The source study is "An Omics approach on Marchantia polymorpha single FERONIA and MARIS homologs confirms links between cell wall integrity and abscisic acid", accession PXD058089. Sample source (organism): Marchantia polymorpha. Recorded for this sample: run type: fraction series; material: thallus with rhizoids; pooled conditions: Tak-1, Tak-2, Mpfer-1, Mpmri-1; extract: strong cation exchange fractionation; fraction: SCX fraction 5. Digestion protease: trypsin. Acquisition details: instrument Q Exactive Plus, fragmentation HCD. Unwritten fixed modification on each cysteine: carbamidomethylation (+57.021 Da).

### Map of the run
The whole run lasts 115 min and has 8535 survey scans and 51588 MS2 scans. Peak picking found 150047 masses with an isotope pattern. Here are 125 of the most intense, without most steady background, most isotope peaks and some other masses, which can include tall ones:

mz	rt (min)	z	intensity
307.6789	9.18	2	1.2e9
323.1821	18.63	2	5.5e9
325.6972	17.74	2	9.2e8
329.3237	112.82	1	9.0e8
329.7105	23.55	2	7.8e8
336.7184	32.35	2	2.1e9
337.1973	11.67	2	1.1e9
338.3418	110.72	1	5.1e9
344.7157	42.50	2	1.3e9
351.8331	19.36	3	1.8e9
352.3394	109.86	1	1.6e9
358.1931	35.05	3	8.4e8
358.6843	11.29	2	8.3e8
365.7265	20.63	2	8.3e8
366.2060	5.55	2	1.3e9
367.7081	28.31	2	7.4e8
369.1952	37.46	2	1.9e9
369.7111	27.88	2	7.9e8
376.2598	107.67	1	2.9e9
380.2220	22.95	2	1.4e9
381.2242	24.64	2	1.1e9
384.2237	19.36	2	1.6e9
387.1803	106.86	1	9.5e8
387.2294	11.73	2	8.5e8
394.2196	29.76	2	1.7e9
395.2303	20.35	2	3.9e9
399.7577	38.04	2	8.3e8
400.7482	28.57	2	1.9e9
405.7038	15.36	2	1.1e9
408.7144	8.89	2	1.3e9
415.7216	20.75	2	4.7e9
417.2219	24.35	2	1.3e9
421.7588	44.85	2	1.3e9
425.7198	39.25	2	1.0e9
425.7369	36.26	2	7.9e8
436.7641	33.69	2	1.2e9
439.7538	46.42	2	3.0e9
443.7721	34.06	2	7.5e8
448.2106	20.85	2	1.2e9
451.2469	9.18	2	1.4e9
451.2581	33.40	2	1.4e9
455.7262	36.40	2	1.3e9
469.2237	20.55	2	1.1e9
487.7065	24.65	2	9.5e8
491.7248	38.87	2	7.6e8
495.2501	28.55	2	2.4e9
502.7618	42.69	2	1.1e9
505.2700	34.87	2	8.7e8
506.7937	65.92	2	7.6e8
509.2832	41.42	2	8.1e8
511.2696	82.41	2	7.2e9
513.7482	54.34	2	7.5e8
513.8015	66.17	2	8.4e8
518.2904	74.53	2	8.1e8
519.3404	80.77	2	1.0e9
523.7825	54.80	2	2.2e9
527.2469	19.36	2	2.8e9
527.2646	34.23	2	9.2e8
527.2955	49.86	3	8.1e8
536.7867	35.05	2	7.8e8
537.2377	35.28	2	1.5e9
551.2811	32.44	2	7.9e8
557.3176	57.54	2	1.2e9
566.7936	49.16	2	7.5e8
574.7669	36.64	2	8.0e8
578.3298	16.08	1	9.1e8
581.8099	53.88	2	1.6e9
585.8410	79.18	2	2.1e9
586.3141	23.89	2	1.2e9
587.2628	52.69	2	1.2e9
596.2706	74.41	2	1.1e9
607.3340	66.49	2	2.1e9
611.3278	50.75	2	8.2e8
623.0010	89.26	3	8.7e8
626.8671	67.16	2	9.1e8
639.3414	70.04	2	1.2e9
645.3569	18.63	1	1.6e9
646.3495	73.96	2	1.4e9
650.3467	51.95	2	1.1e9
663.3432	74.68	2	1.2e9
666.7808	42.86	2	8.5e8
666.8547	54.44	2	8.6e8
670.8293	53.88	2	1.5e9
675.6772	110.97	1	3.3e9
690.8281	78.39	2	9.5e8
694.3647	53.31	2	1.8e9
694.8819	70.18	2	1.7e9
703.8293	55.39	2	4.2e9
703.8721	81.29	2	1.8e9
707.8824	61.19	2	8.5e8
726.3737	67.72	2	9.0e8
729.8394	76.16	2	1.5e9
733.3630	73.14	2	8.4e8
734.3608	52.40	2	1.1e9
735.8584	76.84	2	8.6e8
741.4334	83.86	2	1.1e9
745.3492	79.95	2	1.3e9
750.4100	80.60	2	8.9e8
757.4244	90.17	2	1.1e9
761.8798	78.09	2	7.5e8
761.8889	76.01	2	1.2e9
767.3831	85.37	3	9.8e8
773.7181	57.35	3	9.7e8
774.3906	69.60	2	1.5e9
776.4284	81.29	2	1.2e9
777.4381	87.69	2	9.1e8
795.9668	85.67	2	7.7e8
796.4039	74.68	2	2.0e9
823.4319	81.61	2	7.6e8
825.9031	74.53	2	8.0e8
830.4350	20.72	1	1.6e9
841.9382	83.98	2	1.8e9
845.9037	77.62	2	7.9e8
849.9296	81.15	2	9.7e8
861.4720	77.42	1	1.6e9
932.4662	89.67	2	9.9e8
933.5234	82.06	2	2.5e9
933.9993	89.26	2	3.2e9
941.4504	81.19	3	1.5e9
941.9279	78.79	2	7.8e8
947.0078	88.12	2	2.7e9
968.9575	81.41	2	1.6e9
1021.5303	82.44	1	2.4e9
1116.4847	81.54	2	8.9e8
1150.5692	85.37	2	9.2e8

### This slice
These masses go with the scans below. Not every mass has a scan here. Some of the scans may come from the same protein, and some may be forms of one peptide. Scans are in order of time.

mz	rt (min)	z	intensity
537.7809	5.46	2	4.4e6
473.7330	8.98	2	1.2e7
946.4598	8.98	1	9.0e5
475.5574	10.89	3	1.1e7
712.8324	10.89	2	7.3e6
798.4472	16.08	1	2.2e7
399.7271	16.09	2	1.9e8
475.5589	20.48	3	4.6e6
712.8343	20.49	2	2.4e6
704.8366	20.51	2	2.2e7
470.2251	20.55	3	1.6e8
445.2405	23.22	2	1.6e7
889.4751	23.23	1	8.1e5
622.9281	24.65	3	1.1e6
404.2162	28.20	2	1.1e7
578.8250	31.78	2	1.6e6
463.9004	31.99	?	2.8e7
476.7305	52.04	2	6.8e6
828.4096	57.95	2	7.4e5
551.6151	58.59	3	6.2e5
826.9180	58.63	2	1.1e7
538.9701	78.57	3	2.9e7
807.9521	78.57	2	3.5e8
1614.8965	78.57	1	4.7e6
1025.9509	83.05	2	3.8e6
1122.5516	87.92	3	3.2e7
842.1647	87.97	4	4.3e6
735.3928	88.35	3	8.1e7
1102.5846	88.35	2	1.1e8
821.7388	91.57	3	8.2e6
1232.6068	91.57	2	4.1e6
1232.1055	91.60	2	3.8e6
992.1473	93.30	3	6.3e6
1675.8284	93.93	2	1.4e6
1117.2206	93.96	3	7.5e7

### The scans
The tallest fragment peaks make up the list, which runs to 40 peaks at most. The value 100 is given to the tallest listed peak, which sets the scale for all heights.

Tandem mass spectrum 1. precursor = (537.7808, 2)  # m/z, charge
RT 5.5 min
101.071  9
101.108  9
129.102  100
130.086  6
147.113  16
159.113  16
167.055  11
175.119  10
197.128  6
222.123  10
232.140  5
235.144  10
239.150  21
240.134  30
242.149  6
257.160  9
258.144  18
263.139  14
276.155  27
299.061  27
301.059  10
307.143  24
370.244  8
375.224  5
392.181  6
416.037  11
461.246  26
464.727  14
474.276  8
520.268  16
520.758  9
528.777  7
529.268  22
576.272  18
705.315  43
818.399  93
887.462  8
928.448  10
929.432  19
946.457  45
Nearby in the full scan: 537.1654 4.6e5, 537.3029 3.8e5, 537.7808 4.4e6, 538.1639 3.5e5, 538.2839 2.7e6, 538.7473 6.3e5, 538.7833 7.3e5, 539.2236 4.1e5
Identified fragments: Q immonium (101.071) | a1 (101.108) | y1 (175.119) | y4-H2O++ (222.123) | y2 (232.140) | b2-H2O (239.150) | b2-NH3 (240.134) | internal QI (242.149) | b2 (257.160) | b3 (370.244) | y4 (461.246) | y8-H2O++ (464.727) | prec-H2O++ (528.777) | prec-NH3++ (529.268) | y5 (576.272) | y6 (705.315) | y7 (818.399) | y8-H2O (928.448) | y8-NH3 (929.432) | y8 (946.457)
Putative peptide: KQIEDTQGR - very strong

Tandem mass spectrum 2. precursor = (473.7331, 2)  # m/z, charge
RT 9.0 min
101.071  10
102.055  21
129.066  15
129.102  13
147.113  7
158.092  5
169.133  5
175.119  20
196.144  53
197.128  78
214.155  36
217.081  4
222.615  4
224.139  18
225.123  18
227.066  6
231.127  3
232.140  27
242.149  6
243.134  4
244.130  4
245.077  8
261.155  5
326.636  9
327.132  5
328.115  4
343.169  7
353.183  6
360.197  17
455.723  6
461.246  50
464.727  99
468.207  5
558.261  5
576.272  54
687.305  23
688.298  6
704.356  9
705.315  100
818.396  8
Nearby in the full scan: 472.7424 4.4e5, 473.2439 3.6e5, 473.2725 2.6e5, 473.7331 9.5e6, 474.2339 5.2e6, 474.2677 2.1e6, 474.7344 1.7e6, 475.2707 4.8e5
Relative to scan 1, the neutral mass is about 128.10 Da lighter. Recurring here: that scan's y1, y2, y4, y5, y6 and y7. Shifted by that mass: that scan's b3 to 242.149 (b2 here).
Identified fragments: a1 (101.071) | E immonium (102.055) | y1-NH3 (158.092) | y1 (175.119) | a2 (214.155) | internal DT (217.081) | y4-NH3++ (222.615) | b2-H2O (224.139) | b2-NH3 (225.123) | internal ED-H2O (227.066) | y4++ (231.127) | y2 (232.140) | b2 (242.149) | internal IE (243.134) | internal ED (245.077) | y3-NH3 (343.169) | b3-H2O (353.183) | y3 (360.197) | y4 (461.246) | prec-H2O++ (464.727) | b4-H2O (468.207) | y5-H2O (558.261) | y5 (576.272) | y6-H2O (687.305) | y6 (705.315) | y7 (818.396)
Putative peptide: QIEDTQGR - very strong

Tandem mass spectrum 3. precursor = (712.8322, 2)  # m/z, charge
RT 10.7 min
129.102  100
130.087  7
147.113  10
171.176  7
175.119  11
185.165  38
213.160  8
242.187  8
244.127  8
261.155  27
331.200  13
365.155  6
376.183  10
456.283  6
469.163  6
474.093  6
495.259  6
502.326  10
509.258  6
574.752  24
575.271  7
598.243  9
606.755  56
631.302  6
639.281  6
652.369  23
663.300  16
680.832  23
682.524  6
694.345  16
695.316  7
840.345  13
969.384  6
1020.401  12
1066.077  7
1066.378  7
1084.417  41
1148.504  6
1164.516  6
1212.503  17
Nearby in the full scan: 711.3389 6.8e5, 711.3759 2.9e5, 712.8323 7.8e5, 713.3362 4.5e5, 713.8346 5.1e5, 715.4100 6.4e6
Identified fragments: y1-H2O (129.102) | y1-NH3 (130.087) | y1 (147.113) | a2 (185.165) | b2 (213.160) | internal LK (242.187) | y2-NH3 (244.127) | y2 (261.155) | y3 (376.183) | b4 (456.283) | y10-NH3++ (598.243) | y10++ (606.755) | y11-CH4SO++ (631.302) | y11++ (663.300) | prec-CH4SO++ (680.832) | y7 (840.345) | y8 (969.384) | y9 (1084.417) | y10-CH4SO (1148.504) | b10 (1164.516) | y10 (1212.503)
Putative peptide: VLKDETTM(+15.99)DDNK - very strong

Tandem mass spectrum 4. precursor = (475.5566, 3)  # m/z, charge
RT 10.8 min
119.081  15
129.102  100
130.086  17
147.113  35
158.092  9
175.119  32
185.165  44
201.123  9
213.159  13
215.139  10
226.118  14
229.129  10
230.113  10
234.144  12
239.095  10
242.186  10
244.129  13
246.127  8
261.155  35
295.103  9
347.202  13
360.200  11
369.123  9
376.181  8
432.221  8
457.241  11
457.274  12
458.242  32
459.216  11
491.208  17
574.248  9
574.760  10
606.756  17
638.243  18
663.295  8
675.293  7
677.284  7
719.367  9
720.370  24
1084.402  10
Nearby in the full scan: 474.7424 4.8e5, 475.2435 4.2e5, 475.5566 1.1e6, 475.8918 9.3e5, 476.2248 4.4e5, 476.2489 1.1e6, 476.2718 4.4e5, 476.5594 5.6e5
The same neutral mass as scan 3, at another charge and at about the same time. The peaks in common include that scan's b2, y1, y2, y3, y9, y10++ and y11++.
Identified fragments: y1-H2O (129.102) | y1-NH3 (130.086) | y1 (147.113) | a2 (185.165) | b2 (213.159) | y2-NH3 (244.129) | y2 (261.155) | y3 (376.181) | b8-NH3++ (459.216) | y4 (491.208) | b10-NH3++ (574.248) | y10++ (606.756) | y5 (638.243) | y11++ (663.295) | y6-CH4SO (675.293) | y9 (1084.402)
Putative peptide: VLKDETTM(+15.99)DDNK - very strong

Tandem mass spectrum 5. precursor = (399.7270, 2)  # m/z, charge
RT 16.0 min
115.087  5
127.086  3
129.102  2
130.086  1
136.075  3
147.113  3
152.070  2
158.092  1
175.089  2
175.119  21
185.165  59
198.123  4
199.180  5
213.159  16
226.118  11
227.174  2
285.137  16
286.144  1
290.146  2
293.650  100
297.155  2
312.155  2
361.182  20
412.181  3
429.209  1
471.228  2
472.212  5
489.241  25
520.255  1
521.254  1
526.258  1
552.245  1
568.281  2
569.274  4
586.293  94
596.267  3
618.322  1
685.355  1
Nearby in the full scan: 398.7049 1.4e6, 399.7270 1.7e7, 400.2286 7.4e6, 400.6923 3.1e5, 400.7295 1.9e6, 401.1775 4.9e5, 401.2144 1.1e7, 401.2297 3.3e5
Identified fragments: y1-NH3 (158.092) | y1 (175.119) | a2 (185.165) | internal PQ-CO (198.123) | b2 (213.159) | internal PQ (226.118) | y5-NH3++ (285.137) | y2 (290.146) | y5++ (293.650) | internal PQA (297.155) | y3 (361.182) | internal PQAD (412.181) | y4-H2O (471.228) | y4-NH3 (472.212) | y4 (489.241) | y5-H2O (568.281) | y5 (586.293) | y6 (685.355)
Putative peptide: IVPQADR - very strong

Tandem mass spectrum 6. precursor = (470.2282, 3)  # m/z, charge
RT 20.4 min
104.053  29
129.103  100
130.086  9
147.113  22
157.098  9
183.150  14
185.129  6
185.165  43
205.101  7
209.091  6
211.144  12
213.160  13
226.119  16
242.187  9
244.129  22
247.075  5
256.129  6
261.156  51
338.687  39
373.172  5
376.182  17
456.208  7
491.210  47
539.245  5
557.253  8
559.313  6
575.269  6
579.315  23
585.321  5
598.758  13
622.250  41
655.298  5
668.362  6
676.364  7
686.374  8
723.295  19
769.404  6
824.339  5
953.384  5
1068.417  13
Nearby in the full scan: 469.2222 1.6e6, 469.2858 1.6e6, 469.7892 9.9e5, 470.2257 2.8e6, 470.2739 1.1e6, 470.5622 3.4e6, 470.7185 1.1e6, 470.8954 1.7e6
Against scan 4, this peptide measures about 15.99 Da lighter. Shared peaks include scan 4's b2, y1, y2, y3 and y4. Moved by the same mass, divided by the ion's charge: that scan's y5 to 622.250, y9 to 1068.417, y10++ to 598.758, y11++ to 655.298.
Identified fragments: M immonium (104.053) | y1-H2O (129.103) | y1-NH3 (130.086) | y1 (147.113) | a2 (185.165) | b2 (213.160) | internal LK (242.187) | y2-NH3 (244.129) | internal MD (247.075) | y2 (261.156) | internal KDE (373.172) | y3 (376.182) | y4 (491.210) | b5 (585.321) | y10++ (598.758) | y5 (622.250) | y11++ (655.298) | b6-H2O (668.362) | b6 (686.374) | y6 (723.295) | b7-H2O (769.404) | y7 (824.339) | y8 (953.384) | y9 (1068.417)
Putative peptide: VLKDETTMDDNK - strong

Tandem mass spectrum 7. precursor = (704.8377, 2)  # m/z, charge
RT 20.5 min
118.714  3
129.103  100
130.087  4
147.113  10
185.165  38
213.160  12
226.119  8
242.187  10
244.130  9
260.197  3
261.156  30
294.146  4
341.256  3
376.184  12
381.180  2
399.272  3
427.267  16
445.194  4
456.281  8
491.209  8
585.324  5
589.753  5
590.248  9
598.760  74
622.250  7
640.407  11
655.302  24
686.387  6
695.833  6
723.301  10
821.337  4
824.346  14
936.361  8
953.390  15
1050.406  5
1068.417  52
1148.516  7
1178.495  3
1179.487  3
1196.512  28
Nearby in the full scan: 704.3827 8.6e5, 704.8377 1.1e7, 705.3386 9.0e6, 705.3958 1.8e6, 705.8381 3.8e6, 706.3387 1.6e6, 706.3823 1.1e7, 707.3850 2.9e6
Same neutral mass as scan 6, in a different charge state and at about the same time. The peaks in common include that scan's y4, y5, y6, y7, y8, y9, y10++ and y11++.
Identified fragments: y1-H2O (129.103) | y1-NH3 (130.087) | y1 (147.113) | a2 (185.165) | b2 (213.160) | internal LK (242.187) | y2-NH3 (244.130) | y2 (261.156) | b3 (341.256) | y3 (376.184) | b4 (456.281) | y4 (491.209) | b5 (585.324) | y10-H2O++ (589.753) | y10-NH3++ (590.248) | y10++ (598.760) | y5 (622.250) | y11++ (655.302) | prec-H2O++ (695.833) | y6 (723.301) | y7 (824.346) | y8-NH3 (936.361) | y8 (953.390) | y9-H2O (1050.406) | y9 (1068.417) | b10 (1148.516) | y10-H2O (1178.495) | y10-NH3 (1179.487) | y10 (1196.512)
Putative peptide: VLKDETTMDDNK - very strong

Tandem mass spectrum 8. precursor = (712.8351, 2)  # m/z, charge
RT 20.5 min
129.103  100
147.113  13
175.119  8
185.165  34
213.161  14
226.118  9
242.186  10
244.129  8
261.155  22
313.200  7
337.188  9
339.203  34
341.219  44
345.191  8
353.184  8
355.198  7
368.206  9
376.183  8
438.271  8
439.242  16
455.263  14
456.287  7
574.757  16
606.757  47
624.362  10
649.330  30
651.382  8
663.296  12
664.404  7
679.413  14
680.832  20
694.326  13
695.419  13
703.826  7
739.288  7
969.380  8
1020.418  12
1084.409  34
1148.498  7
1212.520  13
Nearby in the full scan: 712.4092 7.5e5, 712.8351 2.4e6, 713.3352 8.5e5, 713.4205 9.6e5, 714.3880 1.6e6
Same precursor as scan 3, but 10 min later. The peaks in common include scan 3's y1, y2, y3, y8, y9, y10, y10++ and y11++.
Identified fragments: y1-H2O (129.103) | y1 (147.113) | a2 (185.165) | b2 (213.161) | y2-NH3 (244.129) | y2 (261.155) | y3 (376.183) | b4-H2O (438.271) | b4 (456.287) | y10-CH4SO++ (574.757) | y10++ (606.757) | y11++ (663.296) | prec-CH4SO++ (680.832) | prec-H2O++ (703.826) | y6 (739.288) | y8 (969.380) | y9-CH4SO (1020.418) | y9 (1084.409) | y10 (1212.520)
Putative peptide: VLKDETTM(+15.99)DDNK - very strong

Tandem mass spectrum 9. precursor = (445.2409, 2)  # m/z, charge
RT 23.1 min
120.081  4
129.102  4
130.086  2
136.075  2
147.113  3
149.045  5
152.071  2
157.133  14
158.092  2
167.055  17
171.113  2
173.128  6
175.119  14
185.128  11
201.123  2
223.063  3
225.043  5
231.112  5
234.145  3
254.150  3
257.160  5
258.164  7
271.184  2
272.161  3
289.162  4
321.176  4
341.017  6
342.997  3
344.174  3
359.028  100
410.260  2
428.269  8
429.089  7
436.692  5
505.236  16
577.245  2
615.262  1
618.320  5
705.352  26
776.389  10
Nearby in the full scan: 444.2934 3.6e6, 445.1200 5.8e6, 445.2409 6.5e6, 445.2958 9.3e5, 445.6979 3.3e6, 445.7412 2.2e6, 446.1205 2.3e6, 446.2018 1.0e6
Identified fragments: a2 (157.133) | y1-NH3 (158.092) | y1 (175.119) | b2 (185.128) | b3-H2O (254.150) | b3 (272.161) | y2 (289.162) | y6-H2O++ (344.174) | y4 (505.236) | y5 (618.320) | y6 (705.352) | y7 (776.389)
Putative peptide: LASISENR - very strong

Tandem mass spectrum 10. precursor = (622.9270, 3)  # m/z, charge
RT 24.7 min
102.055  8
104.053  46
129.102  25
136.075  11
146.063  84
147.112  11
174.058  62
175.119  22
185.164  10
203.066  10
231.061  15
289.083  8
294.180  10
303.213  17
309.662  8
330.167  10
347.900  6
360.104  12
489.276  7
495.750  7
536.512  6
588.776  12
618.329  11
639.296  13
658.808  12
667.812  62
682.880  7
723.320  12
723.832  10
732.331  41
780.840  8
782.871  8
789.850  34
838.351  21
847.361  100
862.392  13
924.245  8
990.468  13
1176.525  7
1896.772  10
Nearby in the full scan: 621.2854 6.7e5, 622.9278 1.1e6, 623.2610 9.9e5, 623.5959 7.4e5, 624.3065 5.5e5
Identified fragments: E immonium (102.055) | M immonium (104.053) | a1 (146.063) | b1 (174.058) | y1 (175.119) | internal DD-CO (203.066) | internal DD (231.061) | b2 (289.083) | y2 (303.213) | y5++ (309.662) | internal DDE (360.104) | y4 (489.276) | y8++ (495.750) | y10++ (588.776) | y5 (618.329) | y11++ (639.296) | y12-H2O++ (658.808) | y12++ (667.812) | y13-H2O++ (723.320) | y13-NH3++ (723.832) | y13++ (732.331) | y14-H2O++ (780.840) | y14++ (789.850) | y15-H2O++ (838.351) | y15++ (847.361) | y7 (862.392) | y8 (990.468)
Putative peptide: (+42.01)-MDDEGTGEKEDEGEKR - very strong

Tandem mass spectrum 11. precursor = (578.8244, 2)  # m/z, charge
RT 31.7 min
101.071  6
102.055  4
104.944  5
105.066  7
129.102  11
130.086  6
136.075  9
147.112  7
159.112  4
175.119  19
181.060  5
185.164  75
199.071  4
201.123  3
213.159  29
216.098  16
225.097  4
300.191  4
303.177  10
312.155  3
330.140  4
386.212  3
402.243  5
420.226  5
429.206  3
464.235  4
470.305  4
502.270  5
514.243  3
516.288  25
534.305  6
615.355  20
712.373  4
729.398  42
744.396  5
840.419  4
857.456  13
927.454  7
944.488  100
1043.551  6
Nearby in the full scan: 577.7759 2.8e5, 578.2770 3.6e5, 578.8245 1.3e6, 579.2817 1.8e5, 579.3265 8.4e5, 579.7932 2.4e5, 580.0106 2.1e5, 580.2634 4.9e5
Identified fragments: Q immonium (101.071) | y1 (175.119) | a2 (185.164) | b2 (213.159) | internal SQ (216.098) | b3 (300.191) | y2 (303.177) | internal SQN (330.140) | y3 (402.243) | internal VSQN (429.206) | y8-NH3++ (464.235) | y4 (516.288) | y5 (615.355) | y6-NH3 (712.373) | y6 (729.398) | y7 (857.456) | y8-NH3 (927.454) | y8 (944.488) | y9 (1043.551)
Putative peptide: LVSQNVNVQR - very strong

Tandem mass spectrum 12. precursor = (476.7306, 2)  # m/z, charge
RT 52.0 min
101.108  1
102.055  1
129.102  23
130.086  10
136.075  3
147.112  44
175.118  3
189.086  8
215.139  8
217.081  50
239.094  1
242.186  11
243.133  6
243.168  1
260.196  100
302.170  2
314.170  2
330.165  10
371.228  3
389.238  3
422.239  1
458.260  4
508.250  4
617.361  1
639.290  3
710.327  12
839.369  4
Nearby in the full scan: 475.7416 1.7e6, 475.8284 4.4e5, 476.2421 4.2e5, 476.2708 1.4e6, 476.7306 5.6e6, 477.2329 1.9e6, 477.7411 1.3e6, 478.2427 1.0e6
Identified fragments: E immonium (102.055) | y1 (175.118) | a2 (215.139) | b2 (243.133) | b3 (314.170) | y4 (508.250) | y5 (639.290) | y6 (710.327) | y7 (839.369)
Putative peptide: LEAMGFER - strong

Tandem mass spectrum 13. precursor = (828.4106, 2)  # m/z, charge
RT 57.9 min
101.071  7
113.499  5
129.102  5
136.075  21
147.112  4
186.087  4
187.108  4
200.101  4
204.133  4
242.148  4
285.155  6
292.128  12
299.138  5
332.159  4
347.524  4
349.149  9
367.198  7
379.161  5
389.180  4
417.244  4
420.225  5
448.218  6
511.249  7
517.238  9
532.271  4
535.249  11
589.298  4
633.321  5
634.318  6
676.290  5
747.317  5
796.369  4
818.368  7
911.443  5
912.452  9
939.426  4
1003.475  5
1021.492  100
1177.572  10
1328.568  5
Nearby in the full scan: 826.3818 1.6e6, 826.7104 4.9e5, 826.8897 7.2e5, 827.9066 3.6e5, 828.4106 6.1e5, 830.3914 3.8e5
Identified fragments: Q immonium (101.071) | y1-H2O (129.102) | Y immonium (136.075) | y1 (147.112) | internal QG (186.087) | b2 (187.108) | internal AAG (200.101) | y2 (204.133) | internal QGV (285.155) | internal YQ (292.128) | b3-H2O (332.159) | internal YQG (349.149) | internal SYQ (379.161) | internal PGAY (389.180) | y5 (417.244) | internal YQGV (448.218) | y11++ (511.249) | b5-H2O (517.238) | b5 (535.249) | y13++ (589.298) | y7 (633.321) | b6 (634.318) | y11-H2O (1003.475) | y11 (1021.492) | y13 (1177.572)
Putative peptide: VSYQGVPGAYSEAAAGK as its M+1 isotope - very strong

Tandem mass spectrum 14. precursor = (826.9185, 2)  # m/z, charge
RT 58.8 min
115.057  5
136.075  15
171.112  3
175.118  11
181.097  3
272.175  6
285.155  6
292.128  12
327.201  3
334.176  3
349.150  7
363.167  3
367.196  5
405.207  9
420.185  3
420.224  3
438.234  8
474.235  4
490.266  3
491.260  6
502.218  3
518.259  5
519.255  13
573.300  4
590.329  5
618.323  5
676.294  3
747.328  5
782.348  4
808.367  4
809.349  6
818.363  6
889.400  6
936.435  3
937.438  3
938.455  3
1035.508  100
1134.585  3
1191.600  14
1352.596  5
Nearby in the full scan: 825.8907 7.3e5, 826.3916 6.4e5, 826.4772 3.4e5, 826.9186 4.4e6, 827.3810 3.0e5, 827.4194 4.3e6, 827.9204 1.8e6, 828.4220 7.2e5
Identified fragments: Y immonium (136.075) | b2 (171.112) | internal QGV (285.155) | internal YQ (292.128) | b3 (334.176) | internal YQG (349.150) | internal AYQ (363.167) | internal AYQG (420.185) | a5 (491.260) | y11++ (518.259) | b5 (519.255) | a6 (590.329) | b6 (618.323) | y10 (938.455) | y11 (1035.508) | y12 (1134.585) | y13 (1191.600)
Putative peptide: VAYQGVPGAYSEAAAAK - strong

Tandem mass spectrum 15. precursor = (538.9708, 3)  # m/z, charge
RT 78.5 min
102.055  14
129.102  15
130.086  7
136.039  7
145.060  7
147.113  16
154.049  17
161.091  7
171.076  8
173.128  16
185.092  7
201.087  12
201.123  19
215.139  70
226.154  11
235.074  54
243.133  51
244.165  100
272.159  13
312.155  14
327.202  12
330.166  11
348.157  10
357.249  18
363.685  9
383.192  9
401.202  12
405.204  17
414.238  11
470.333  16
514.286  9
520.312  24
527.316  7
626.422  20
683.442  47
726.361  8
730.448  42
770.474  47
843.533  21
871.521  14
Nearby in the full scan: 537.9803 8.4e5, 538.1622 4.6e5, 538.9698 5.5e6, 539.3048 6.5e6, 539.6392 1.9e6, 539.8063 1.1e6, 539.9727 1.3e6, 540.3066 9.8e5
Identified fragments: E immonium (102.055) | y1-H2O (129.102) | y1-NH3 (130.086) | internal SG (145.060) | y1 (147.113) | internal SL-CO (173.128) | internal AE (201.087) | internal SL (201.123) | a2 (215.139) | y2-H2O (226.154) | b2 (243.133) | y2 (244.165) | internal SLA (272.159) | b3-H2O (312.155) | internal GGVL (327.202) | b3 (330.166) | y3 (357.249) | internal ESLA (401.202) | y4 (470.333) | b5 (514.286) | y6 (626.422) | y7 (683.442) | b7-H2O (726.361) | y8 (770.474) | y9 (871.521)
Putative peptide: LESLAETTSGGVLLPK - very strong

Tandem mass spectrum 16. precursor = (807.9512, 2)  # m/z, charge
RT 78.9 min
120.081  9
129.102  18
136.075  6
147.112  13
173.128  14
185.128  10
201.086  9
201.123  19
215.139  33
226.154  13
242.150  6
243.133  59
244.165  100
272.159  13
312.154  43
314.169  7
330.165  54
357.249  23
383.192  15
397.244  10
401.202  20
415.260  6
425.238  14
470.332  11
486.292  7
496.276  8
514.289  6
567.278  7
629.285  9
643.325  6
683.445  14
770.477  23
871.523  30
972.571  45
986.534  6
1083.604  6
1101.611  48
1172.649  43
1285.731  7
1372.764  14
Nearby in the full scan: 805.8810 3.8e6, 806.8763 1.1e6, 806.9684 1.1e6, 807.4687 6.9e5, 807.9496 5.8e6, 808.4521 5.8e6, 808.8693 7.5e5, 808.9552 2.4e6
The same neutral mass as scan 15, at another charge and at about the same time. The peaks in common include scan 15's b5, y1, y2, y3, y4, y7, y8 and y9.
Identified fragments: y1-H2O (129.102) | y1 (147.112) | internal SL-CO (173.128) | internal LA (185.128) | internal AE (201.086) | internal SL (201.123) | a2 (215.139) | y2-H2O (226.154) | b2 (243.133) | y2 (244.165) | internal SLA (272.159) | b3-H2O (312.154) | internal LAE (314.169) | b3 (330.165) | y3 (357.249) | internal ESLA (401.202) | b4-H2O (425.238) | y4 (470.332) | a5 (486.292) | b5-H2O (496.276) | b5 (514.289) | b6 (643.325) | y7 (683.445) | y8 (770.477) | y9 (871.523) | y10 (972.571) | y11-H2O (1083.604) | y11 (1101.611) | y12 (1172.649) | y13 (1285.731) | y14 (1372.764)
Putative peptide: LESLAETTSGGVLLPK - very strong

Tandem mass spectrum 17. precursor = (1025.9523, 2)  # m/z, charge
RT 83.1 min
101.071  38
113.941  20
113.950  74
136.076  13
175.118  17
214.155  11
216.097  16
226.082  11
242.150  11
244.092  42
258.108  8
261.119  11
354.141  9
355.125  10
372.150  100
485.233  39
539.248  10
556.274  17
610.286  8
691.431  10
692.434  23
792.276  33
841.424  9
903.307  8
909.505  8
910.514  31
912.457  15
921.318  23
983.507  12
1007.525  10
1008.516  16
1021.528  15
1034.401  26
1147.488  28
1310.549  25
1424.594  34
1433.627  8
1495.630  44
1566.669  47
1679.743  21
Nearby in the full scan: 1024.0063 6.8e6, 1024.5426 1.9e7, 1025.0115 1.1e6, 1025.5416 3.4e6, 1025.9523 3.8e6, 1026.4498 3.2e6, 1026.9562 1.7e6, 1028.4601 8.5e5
Identified fragments: Q immonium (101.071) | Y immonium (136.076) | internal QL-CO (214.155) | a2 (216.097) | b2-H2O (226.082) | internal QL (242.150) | b2 (244.092) | internal EQ (258.108) | b3-H2O (354.141) | b3-NH3 (355.125) | b3 (372.150) | b4 (485.233) | b5-NH3 (539.248) | b5 (556.274) | b6-NH3 (610.286) | y7 (792.276) | y8-H2O (903.307) | y8 (921.318) | y9 (1034.401) | y10 (1147.488) | y11 (1310.549) | y12 (1424.594) | y13 (1495.630) | y14 (1566.669) | y15 (1679.743)
Putative peptide: NEQLAANYLLEHAGDYDD - very strong

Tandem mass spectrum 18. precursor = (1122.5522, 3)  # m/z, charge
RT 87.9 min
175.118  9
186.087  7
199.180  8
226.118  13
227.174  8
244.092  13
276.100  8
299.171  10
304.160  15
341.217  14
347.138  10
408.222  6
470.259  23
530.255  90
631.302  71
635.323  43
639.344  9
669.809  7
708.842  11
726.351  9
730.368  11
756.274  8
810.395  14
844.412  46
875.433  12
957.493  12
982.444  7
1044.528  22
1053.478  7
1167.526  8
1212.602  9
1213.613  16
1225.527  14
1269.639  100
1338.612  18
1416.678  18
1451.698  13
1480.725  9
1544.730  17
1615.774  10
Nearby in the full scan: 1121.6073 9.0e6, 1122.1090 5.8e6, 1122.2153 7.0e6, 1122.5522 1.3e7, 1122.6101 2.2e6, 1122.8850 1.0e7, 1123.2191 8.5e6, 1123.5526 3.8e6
Identified fragments: y1 (175.118) | internal GQ (186.087) | a2 (199.180) | internal PQ (226.118) | b2 (227.174) | internal NE (244.092) | internal GAM(+15.99) (276.100) | internal LGQ (299.171) | y2 (304.160) | b3 (341.217) | internal AGAM(+15.99) (347.138) | b4 (470.259) | y4 (530.255) | y5 (631.302) | y11++ (635.323) | internal PQSINV (639.344) | y12++ (708.842) | y6 (730.368) | b8 (810.395) | y7 (844.412) | y8 (957.493) | y9 (1044.528) | b11 (1053.478) | b13 (1225.527) | y11 (1269.639) | b14 (1338.612) | y12 (1416.678) | b15 (1451.698) | y14-CH4SO (1480.725) | y14 (1544.730) | y15 (1615.774)
Putative peptide: LINEPGGEGGEGDLLGQLAGAM(+15.99)PQSINVTPEER as its M+1 isotope - very strong

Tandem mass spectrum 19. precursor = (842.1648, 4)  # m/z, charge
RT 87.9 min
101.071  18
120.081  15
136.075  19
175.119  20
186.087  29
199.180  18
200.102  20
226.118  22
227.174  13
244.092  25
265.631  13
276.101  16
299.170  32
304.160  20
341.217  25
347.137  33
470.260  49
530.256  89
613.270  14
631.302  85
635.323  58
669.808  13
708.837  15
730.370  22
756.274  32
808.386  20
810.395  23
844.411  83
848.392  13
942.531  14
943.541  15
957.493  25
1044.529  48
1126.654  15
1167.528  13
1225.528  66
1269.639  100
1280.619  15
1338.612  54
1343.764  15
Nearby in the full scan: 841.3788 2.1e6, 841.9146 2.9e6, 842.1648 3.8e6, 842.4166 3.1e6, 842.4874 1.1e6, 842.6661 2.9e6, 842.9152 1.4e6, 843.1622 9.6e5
Identified fragments: Q immonium (101.071) | y1 (175.119) | internal GQ (186.087) | a2 (199.180) | internal AGA (200.102) | internal PQ (226.118) | b2 (227.174) | internal NE (244.092) | y4++ (265.631) | internal GAM(+15.99) (276.101) | internal LGQ (299.170) | y2 (304.160) | b3 (341.217) | internal AGAM(+15.99) (347.137) | b4 (470.260) | y4 (530.256) | y5 (631.302) | y11++ (635.323) | y12++ (708.837) | y6 (730.370) | y15++ (808.386) | b8 (810.395) | y7 (844.411) | y8 (957.493) | y9 (1044.529) | b13 (1225.528) | y11 (1269.639) | b14 (1338.612)
Putative peptide: LINEPGGEGGEGDLLGQLAGAM(+15.99)PQSINVTPEER as its M+1 isotope - very strong

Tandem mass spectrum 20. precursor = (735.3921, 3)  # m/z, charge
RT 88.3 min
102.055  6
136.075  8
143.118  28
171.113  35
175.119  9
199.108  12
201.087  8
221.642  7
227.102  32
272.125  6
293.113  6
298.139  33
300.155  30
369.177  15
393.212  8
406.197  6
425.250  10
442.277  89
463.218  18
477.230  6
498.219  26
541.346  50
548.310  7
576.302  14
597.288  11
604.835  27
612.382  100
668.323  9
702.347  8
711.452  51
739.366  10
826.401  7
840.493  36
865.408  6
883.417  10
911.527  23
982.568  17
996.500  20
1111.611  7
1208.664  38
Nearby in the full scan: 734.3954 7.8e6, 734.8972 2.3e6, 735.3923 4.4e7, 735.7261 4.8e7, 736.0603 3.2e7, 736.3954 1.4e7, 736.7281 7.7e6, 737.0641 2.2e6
Identified fragments: E immonium (102.055) | Y immonium (136.075) | a2 (143.118) | b2 (171.113) | y1 (175.119) | internal PE-CO (199.108) | internal EA (201.087) | y4++ (221.642) | internal PE (227.102) | internal EAA (272.125) | internal EY (293.113) | internal PEA (298.139) | b3 (300.155) | internal PEAA (369.177) | internal EYL (406.197) | y4-NH3 (425.250) | y4 (442.277) | b4 (463.218) | internal PEAAE (498.219) | y5 (541.346) | a5 (548.310) | b5 (576.302) | internal PEAAEV (597.288) | y12++ (604.835) | y6 (612.382) | y7 (711.452) | b6 (739.366) | b7 (826.401) | y8 (840.493) | b8-H2O (865.408) | b8 (883.417) | y9 (911.527) | y10 (982.568) | b9 (996.500) | y11 (1111.611) | y12 (1208.664)
Putative peptide: AVEYLYSGIPEAAEVAVPVAR - very strong

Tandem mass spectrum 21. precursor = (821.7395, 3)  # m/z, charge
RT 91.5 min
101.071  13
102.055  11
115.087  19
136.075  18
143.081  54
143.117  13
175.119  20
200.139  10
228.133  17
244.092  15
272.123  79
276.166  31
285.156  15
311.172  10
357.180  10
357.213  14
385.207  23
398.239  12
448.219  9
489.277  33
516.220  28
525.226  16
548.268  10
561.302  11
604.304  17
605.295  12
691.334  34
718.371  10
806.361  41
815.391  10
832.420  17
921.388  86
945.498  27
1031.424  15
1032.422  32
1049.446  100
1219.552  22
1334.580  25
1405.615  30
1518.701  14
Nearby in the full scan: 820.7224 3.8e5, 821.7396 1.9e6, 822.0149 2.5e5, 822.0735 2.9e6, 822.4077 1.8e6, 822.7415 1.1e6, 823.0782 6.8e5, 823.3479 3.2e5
Identified fragments: Q immonium (101.071) | E immonium (102.055) | a2 (115.087) | Y immonium (136.075) | b2 (143.081) | y1 (175.119) | internal LN-CO (200.139) | internal LN (228.133) | internal QD (244.092) | b3 (272.123) | y2 (276.166) | internal GLN (285.156) | a4 (357.213) | b4 (385.207) | internal GLNI (398.239) | internal YGLN (448.219) | y4 (489.277) | y9-H2O++ (516.220) | y9++ (525.226) | b5 (548.268) | y5 (604.304) | b6 (605.295) | y6 (691.334) | b7 (718.371) | y7 (806.361) | b8-NH3 (815.391) | b8 (832.420) | y8 (921.388) | b9 (945.498) | y9-NH3 (1032.422) | y9 (1049.446) | y11 (1219.552) | y12 (1334.580) | y13 (1405.615) | y14 (1518.701)
Putative peptide: AAEIYGLNILADGIQDDSDNVTR - very strong

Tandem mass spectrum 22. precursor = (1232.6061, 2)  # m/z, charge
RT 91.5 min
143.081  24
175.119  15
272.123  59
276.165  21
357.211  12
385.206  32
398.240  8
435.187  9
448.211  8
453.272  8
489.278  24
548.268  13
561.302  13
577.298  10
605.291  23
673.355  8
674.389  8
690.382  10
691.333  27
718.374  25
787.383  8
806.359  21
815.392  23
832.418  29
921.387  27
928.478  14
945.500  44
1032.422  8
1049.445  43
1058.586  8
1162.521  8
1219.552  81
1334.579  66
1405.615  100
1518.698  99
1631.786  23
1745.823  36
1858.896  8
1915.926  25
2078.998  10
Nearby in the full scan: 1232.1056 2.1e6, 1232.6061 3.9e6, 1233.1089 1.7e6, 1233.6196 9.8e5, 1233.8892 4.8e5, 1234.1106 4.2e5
Identified fragments: b2 (143.081) | y1 (175.119) | b3 (272.123) | y2 (276.165) | a4 (357.211) | b4 (385.206) | internal GLNI (398.240) | y4 (489.278) | b5 (548.268) | a6 (577.298) | b6 (605.291) | a7 (690.382) | y6 (691.333) | b7 (718.374) | y7 (806.359) | b8-NH3 (815.392) | b8 (832.418) | y8 (921.387) | b9-NH3 (928.478) | b9 (945.500) | y9-NH3 (1032.422) | y9 (1049.445) | b10 (1058.586) | y10 (1162.521) | y11 (1219.552) | y12 (1334.579) | y13 (1405.615) | y14 (1518.698) | y15 (1631.786) | y16 (1745.823) | y17 (1858.896) | y18 (1915.926) | y19 (2078.998)
Putative peptide: AAEIYGLNILADGIQDDSDNVTR as its M+1 isotope - very strong

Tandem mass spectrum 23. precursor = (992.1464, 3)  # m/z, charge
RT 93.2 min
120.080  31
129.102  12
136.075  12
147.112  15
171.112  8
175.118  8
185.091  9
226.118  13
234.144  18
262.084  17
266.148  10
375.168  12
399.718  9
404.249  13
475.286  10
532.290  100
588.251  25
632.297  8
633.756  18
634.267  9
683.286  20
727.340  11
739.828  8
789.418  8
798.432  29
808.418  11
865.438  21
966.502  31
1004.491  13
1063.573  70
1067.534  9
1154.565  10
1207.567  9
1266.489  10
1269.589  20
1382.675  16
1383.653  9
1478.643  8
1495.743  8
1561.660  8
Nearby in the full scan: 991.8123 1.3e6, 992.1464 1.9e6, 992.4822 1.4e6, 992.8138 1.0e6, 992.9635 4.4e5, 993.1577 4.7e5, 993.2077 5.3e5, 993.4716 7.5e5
Identified fragments: -
Putative peptide: no confident match

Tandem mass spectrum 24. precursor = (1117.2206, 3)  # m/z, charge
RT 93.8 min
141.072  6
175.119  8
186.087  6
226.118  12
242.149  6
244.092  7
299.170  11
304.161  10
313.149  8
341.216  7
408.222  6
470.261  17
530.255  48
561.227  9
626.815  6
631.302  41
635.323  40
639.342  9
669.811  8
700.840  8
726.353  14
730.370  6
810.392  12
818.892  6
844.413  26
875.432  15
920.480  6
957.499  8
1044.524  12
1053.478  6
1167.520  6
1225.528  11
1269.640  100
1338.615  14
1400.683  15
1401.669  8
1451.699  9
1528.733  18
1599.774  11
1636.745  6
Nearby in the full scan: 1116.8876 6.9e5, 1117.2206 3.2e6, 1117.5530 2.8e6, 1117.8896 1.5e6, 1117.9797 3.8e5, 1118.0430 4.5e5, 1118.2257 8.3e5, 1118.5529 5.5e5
Identified fragments: y1 (175.119) | internal GQ (186.087) | internal PQ (226.118) | internal QL (242.149) | internal NE (244.092) | internal LGQ (299.170) | y2 (304.161) | internal PQS (313.149) | b3 (341.216) | b4 (470.261) | y4 (530.255) | y11-NH3++ (626.815) | y5 (631.302) | y11++ (635.323) | internal PQSINV (639.342) | y12++ (700.840) | y6 (730.370) | b8 (810.392) | y7 (844.413) | y8 (957.499) | y9 (1044.524) | b11 (1053.478) | b13 (1225.528) | y11 (1269.640) | b14 (1338.615) | y12 (1400.683) | b15 (1451.699) | y14 (1528.733) | y15 (1599.774)
Putative peptide: LINEPGGEGGEGDLLGQLAGAMPQSINVTPEER as its M+1 isotope - very strong

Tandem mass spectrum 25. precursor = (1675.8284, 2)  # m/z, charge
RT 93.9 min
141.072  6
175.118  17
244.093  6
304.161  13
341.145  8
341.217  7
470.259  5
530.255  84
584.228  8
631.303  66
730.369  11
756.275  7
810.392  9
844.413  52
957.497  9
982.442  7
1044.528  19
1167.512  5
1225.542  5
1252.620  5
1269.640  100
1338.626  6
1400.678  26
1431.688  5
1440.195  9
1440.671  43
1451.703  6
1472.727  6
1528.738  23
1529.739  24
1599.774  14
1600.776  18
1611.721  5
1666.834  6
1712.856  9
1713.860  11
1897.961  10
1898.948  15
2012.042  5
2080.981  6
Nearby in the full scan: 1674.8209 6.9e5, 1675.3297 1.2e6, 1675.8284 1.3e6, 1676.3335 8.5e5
Identified fragments: y1 (175.118) | internal NE (244.093) | y2 (304.161) | internal NEP (341.145) | b3 (341.217) | b4 (470.259) | y4 (530.255) | y5 (631.303) | y6 (730.369) | b8 (810.392) | y7 (844.413) | y8 (957.497) | y9 (1044.528) | y11-NH3 (1252.620) | y11 (1269.640) | y12 (1400.678) | y29-NH3++ (1431.688) | y29++ (1440.195) | b15 (1451.703) | y14 (1528.738) | y14 isotope (1529.739) | y15 (1599.774) | y15 isotope (1600.776) | y16 (1712.856) | y16 isotope (1713.860)
Putative peptide: LINEPGGEGGEGDLLGQLAGAMPQSINVTPEER as its M+2 isotope - strong

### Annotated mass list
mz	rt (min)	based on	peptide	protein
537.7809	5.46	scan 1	KQIEDTQGR	Ubiquitin receptor RAD23 (A0A176WN26)
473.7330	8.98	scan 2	QIEDTQGR	Ubiquitin receptor RAD23 (A0A176WN26)
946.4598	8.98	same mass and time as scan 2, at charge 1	QIEDTQGR	Ubiquitin receptor RAD23 (A0A176WN26)
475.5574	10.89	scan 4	VLKDETTM(+15.99)DDNK	Ubiquitin receptor RAD23 (A0A176WN26)
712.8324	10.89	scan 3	VLKDETTM(+15.99)DDNK	Ubiquitin receptor RAD23 (A0A176WN26)
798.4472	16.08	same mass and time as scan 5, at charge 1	IVPQADR	Uncharacterized protein (A0A176WJJ2)
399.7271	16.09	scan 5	IVPQADR	Uncharacterized protein (A0A176WJJ2)
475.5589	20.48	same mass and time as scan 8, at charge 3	VLKDETTM(+15.99)DDNK	Ubiquitin receptor RAD23 (A0A176WN26)
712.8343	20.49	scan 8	VLKDETTM(+15.99)DDNK	Ubiquitin receptor RAD23 (A0A176WN26)
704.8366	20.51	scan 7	VLKDETTMDDNK	Ubiquitin receptor RAD23 (A0A176WN26)
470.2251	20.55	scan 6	VLKDETTMDDNK	Ubiquitin receptor RAD23 (A0A176WN26)
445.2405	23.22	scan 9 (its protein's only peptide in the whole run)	LASISENR	Succinate dehydrogenase subunit 6, mitochondrial (A0A176VL72) (rests on one peptide)
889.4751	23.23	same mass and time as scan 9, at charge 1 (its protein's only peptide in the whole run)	LASISENR	Succinate dehydrogenase subunit 6, mitochondrial (A0A176VL72) (rests on one peptide)
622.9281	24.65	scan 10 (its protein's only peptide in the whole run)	(+42.01)-MDDEGTGEKEDEGEKR	Anaphase-promoting complex subunit 10 (A0AAF6BKU4) (rests on one peptide)
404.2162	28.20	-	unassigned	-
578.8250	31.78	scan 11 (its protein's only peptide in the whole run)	LVSQNVNVQR	Glycosylphosphatidylinositol anchor attachment 1 protein (A0A176VWM4) (rests on one peptide)
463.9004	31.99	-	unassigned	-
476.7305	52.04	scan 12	LEAMGFER	Ubiquitin receptor RAD23 (A0A176WN26)
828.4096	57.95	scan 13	VSYQGVPGAYSEAAAGK as its M+1 isotope	a variant or close relative of arogenate dehydratase (A0A176VK31)
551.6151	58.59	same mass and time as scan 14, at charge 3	VAYQGVPGAYSEAAAAK	arogenate dehydratase (A0A176VK31)
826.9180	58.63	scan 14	VAYQGVPGAYSEAAAAK	arogenate dehydratase (A0A176VK31)
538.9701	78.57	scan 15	LESLAETTSGGVLLPK	Uncharacterized protein (A0A176WJJ2)
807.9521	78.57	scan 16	LESLAETTSGGVLLPK	Uncharacterized protein (A0A176WJJ2)
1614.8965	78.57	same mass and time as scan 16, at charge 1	LESLAETTSGGVLLPK	Uncharacterized protein (A0A176WJJ2)
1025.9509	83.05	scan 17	NEQLAANYLLEHAGDYDD	Ubiquitin receptor RAD23 (A0A176WN26)
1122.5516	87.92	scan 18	LINEPGGEGGEGDLLGQLAGAM(+15.99)PQSINVTPEER as its M+1 isotope	Ubiquitin receptor RAD23 (A0A176WN26)
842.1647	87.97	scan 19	LINEPGGEGGEGDLLGQLAGAM(+15.99)PQSINVTPEER as its M+1 isotope	Ubiquitin receptor RAD23 (A0A176WN26)
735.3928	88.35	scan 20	AVEYLYSGIPEAAEVAVPVAR	Ubiquitin receptor RAD23 (A0A176WN26)
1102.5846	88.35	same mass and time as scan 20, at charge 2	AVEYLYSGIPEAAEVAVPVAR	Ubiquitin receptor RAD23 (A0A176WN26)
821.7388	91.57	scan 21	AAEIYGLNILADGIQDDSDNVTR	arogenate dehydratase (A0A176VK31)
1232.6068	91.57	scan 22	AAEIYGLNILADGIQDDSDNVTR as its M+1 isotope	arogenate dehydratase (A0A176VK31)
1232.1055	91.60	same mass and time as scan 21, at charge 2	AAEIYGLNILADGIQDDSDNVTR	arogenate dehydratase (A0A176VK31)
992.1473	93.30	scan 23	unassigned	-
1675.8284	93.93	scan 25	LINEPGGEGGEGDLLGQLAGAMPQSINVTPEER as its M+2 isotope	Ubiquitin receptor RAD23 (A0A176WN26)
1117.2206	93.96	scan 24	LINEPGGEGGEGDLLGQLAGAMPQSINVTPEER as its M+1 isotope	Ubiquitin receptor RAD23 (A0A176WN26)

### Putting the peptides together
- Scans 1, 2, 3, 4, 6, 7, 8, 12, 17, 18, 19, 20, 24 and 25: 7 peptides of Ubiquitin receptor RAD23 (AXG93_4689s1330, A0A176WN26). These scans cover residues 81-89, 105-116, 253-273, 380-412, 418-425 and 438-455 of its 455 residues.
- Scans 5, 15 and 16: 2 peptides of Uncharacterized protein (AXG93_3017s1260, A0A176WJJ2). These scans cover residues 64-70 and 75-90 of its 150 residues.
- Scans 13, 14, 21 and 22: 3 peptides of arogenate dehydratase (AXG93_868s1220, A0A176VK31) or of its close relatives.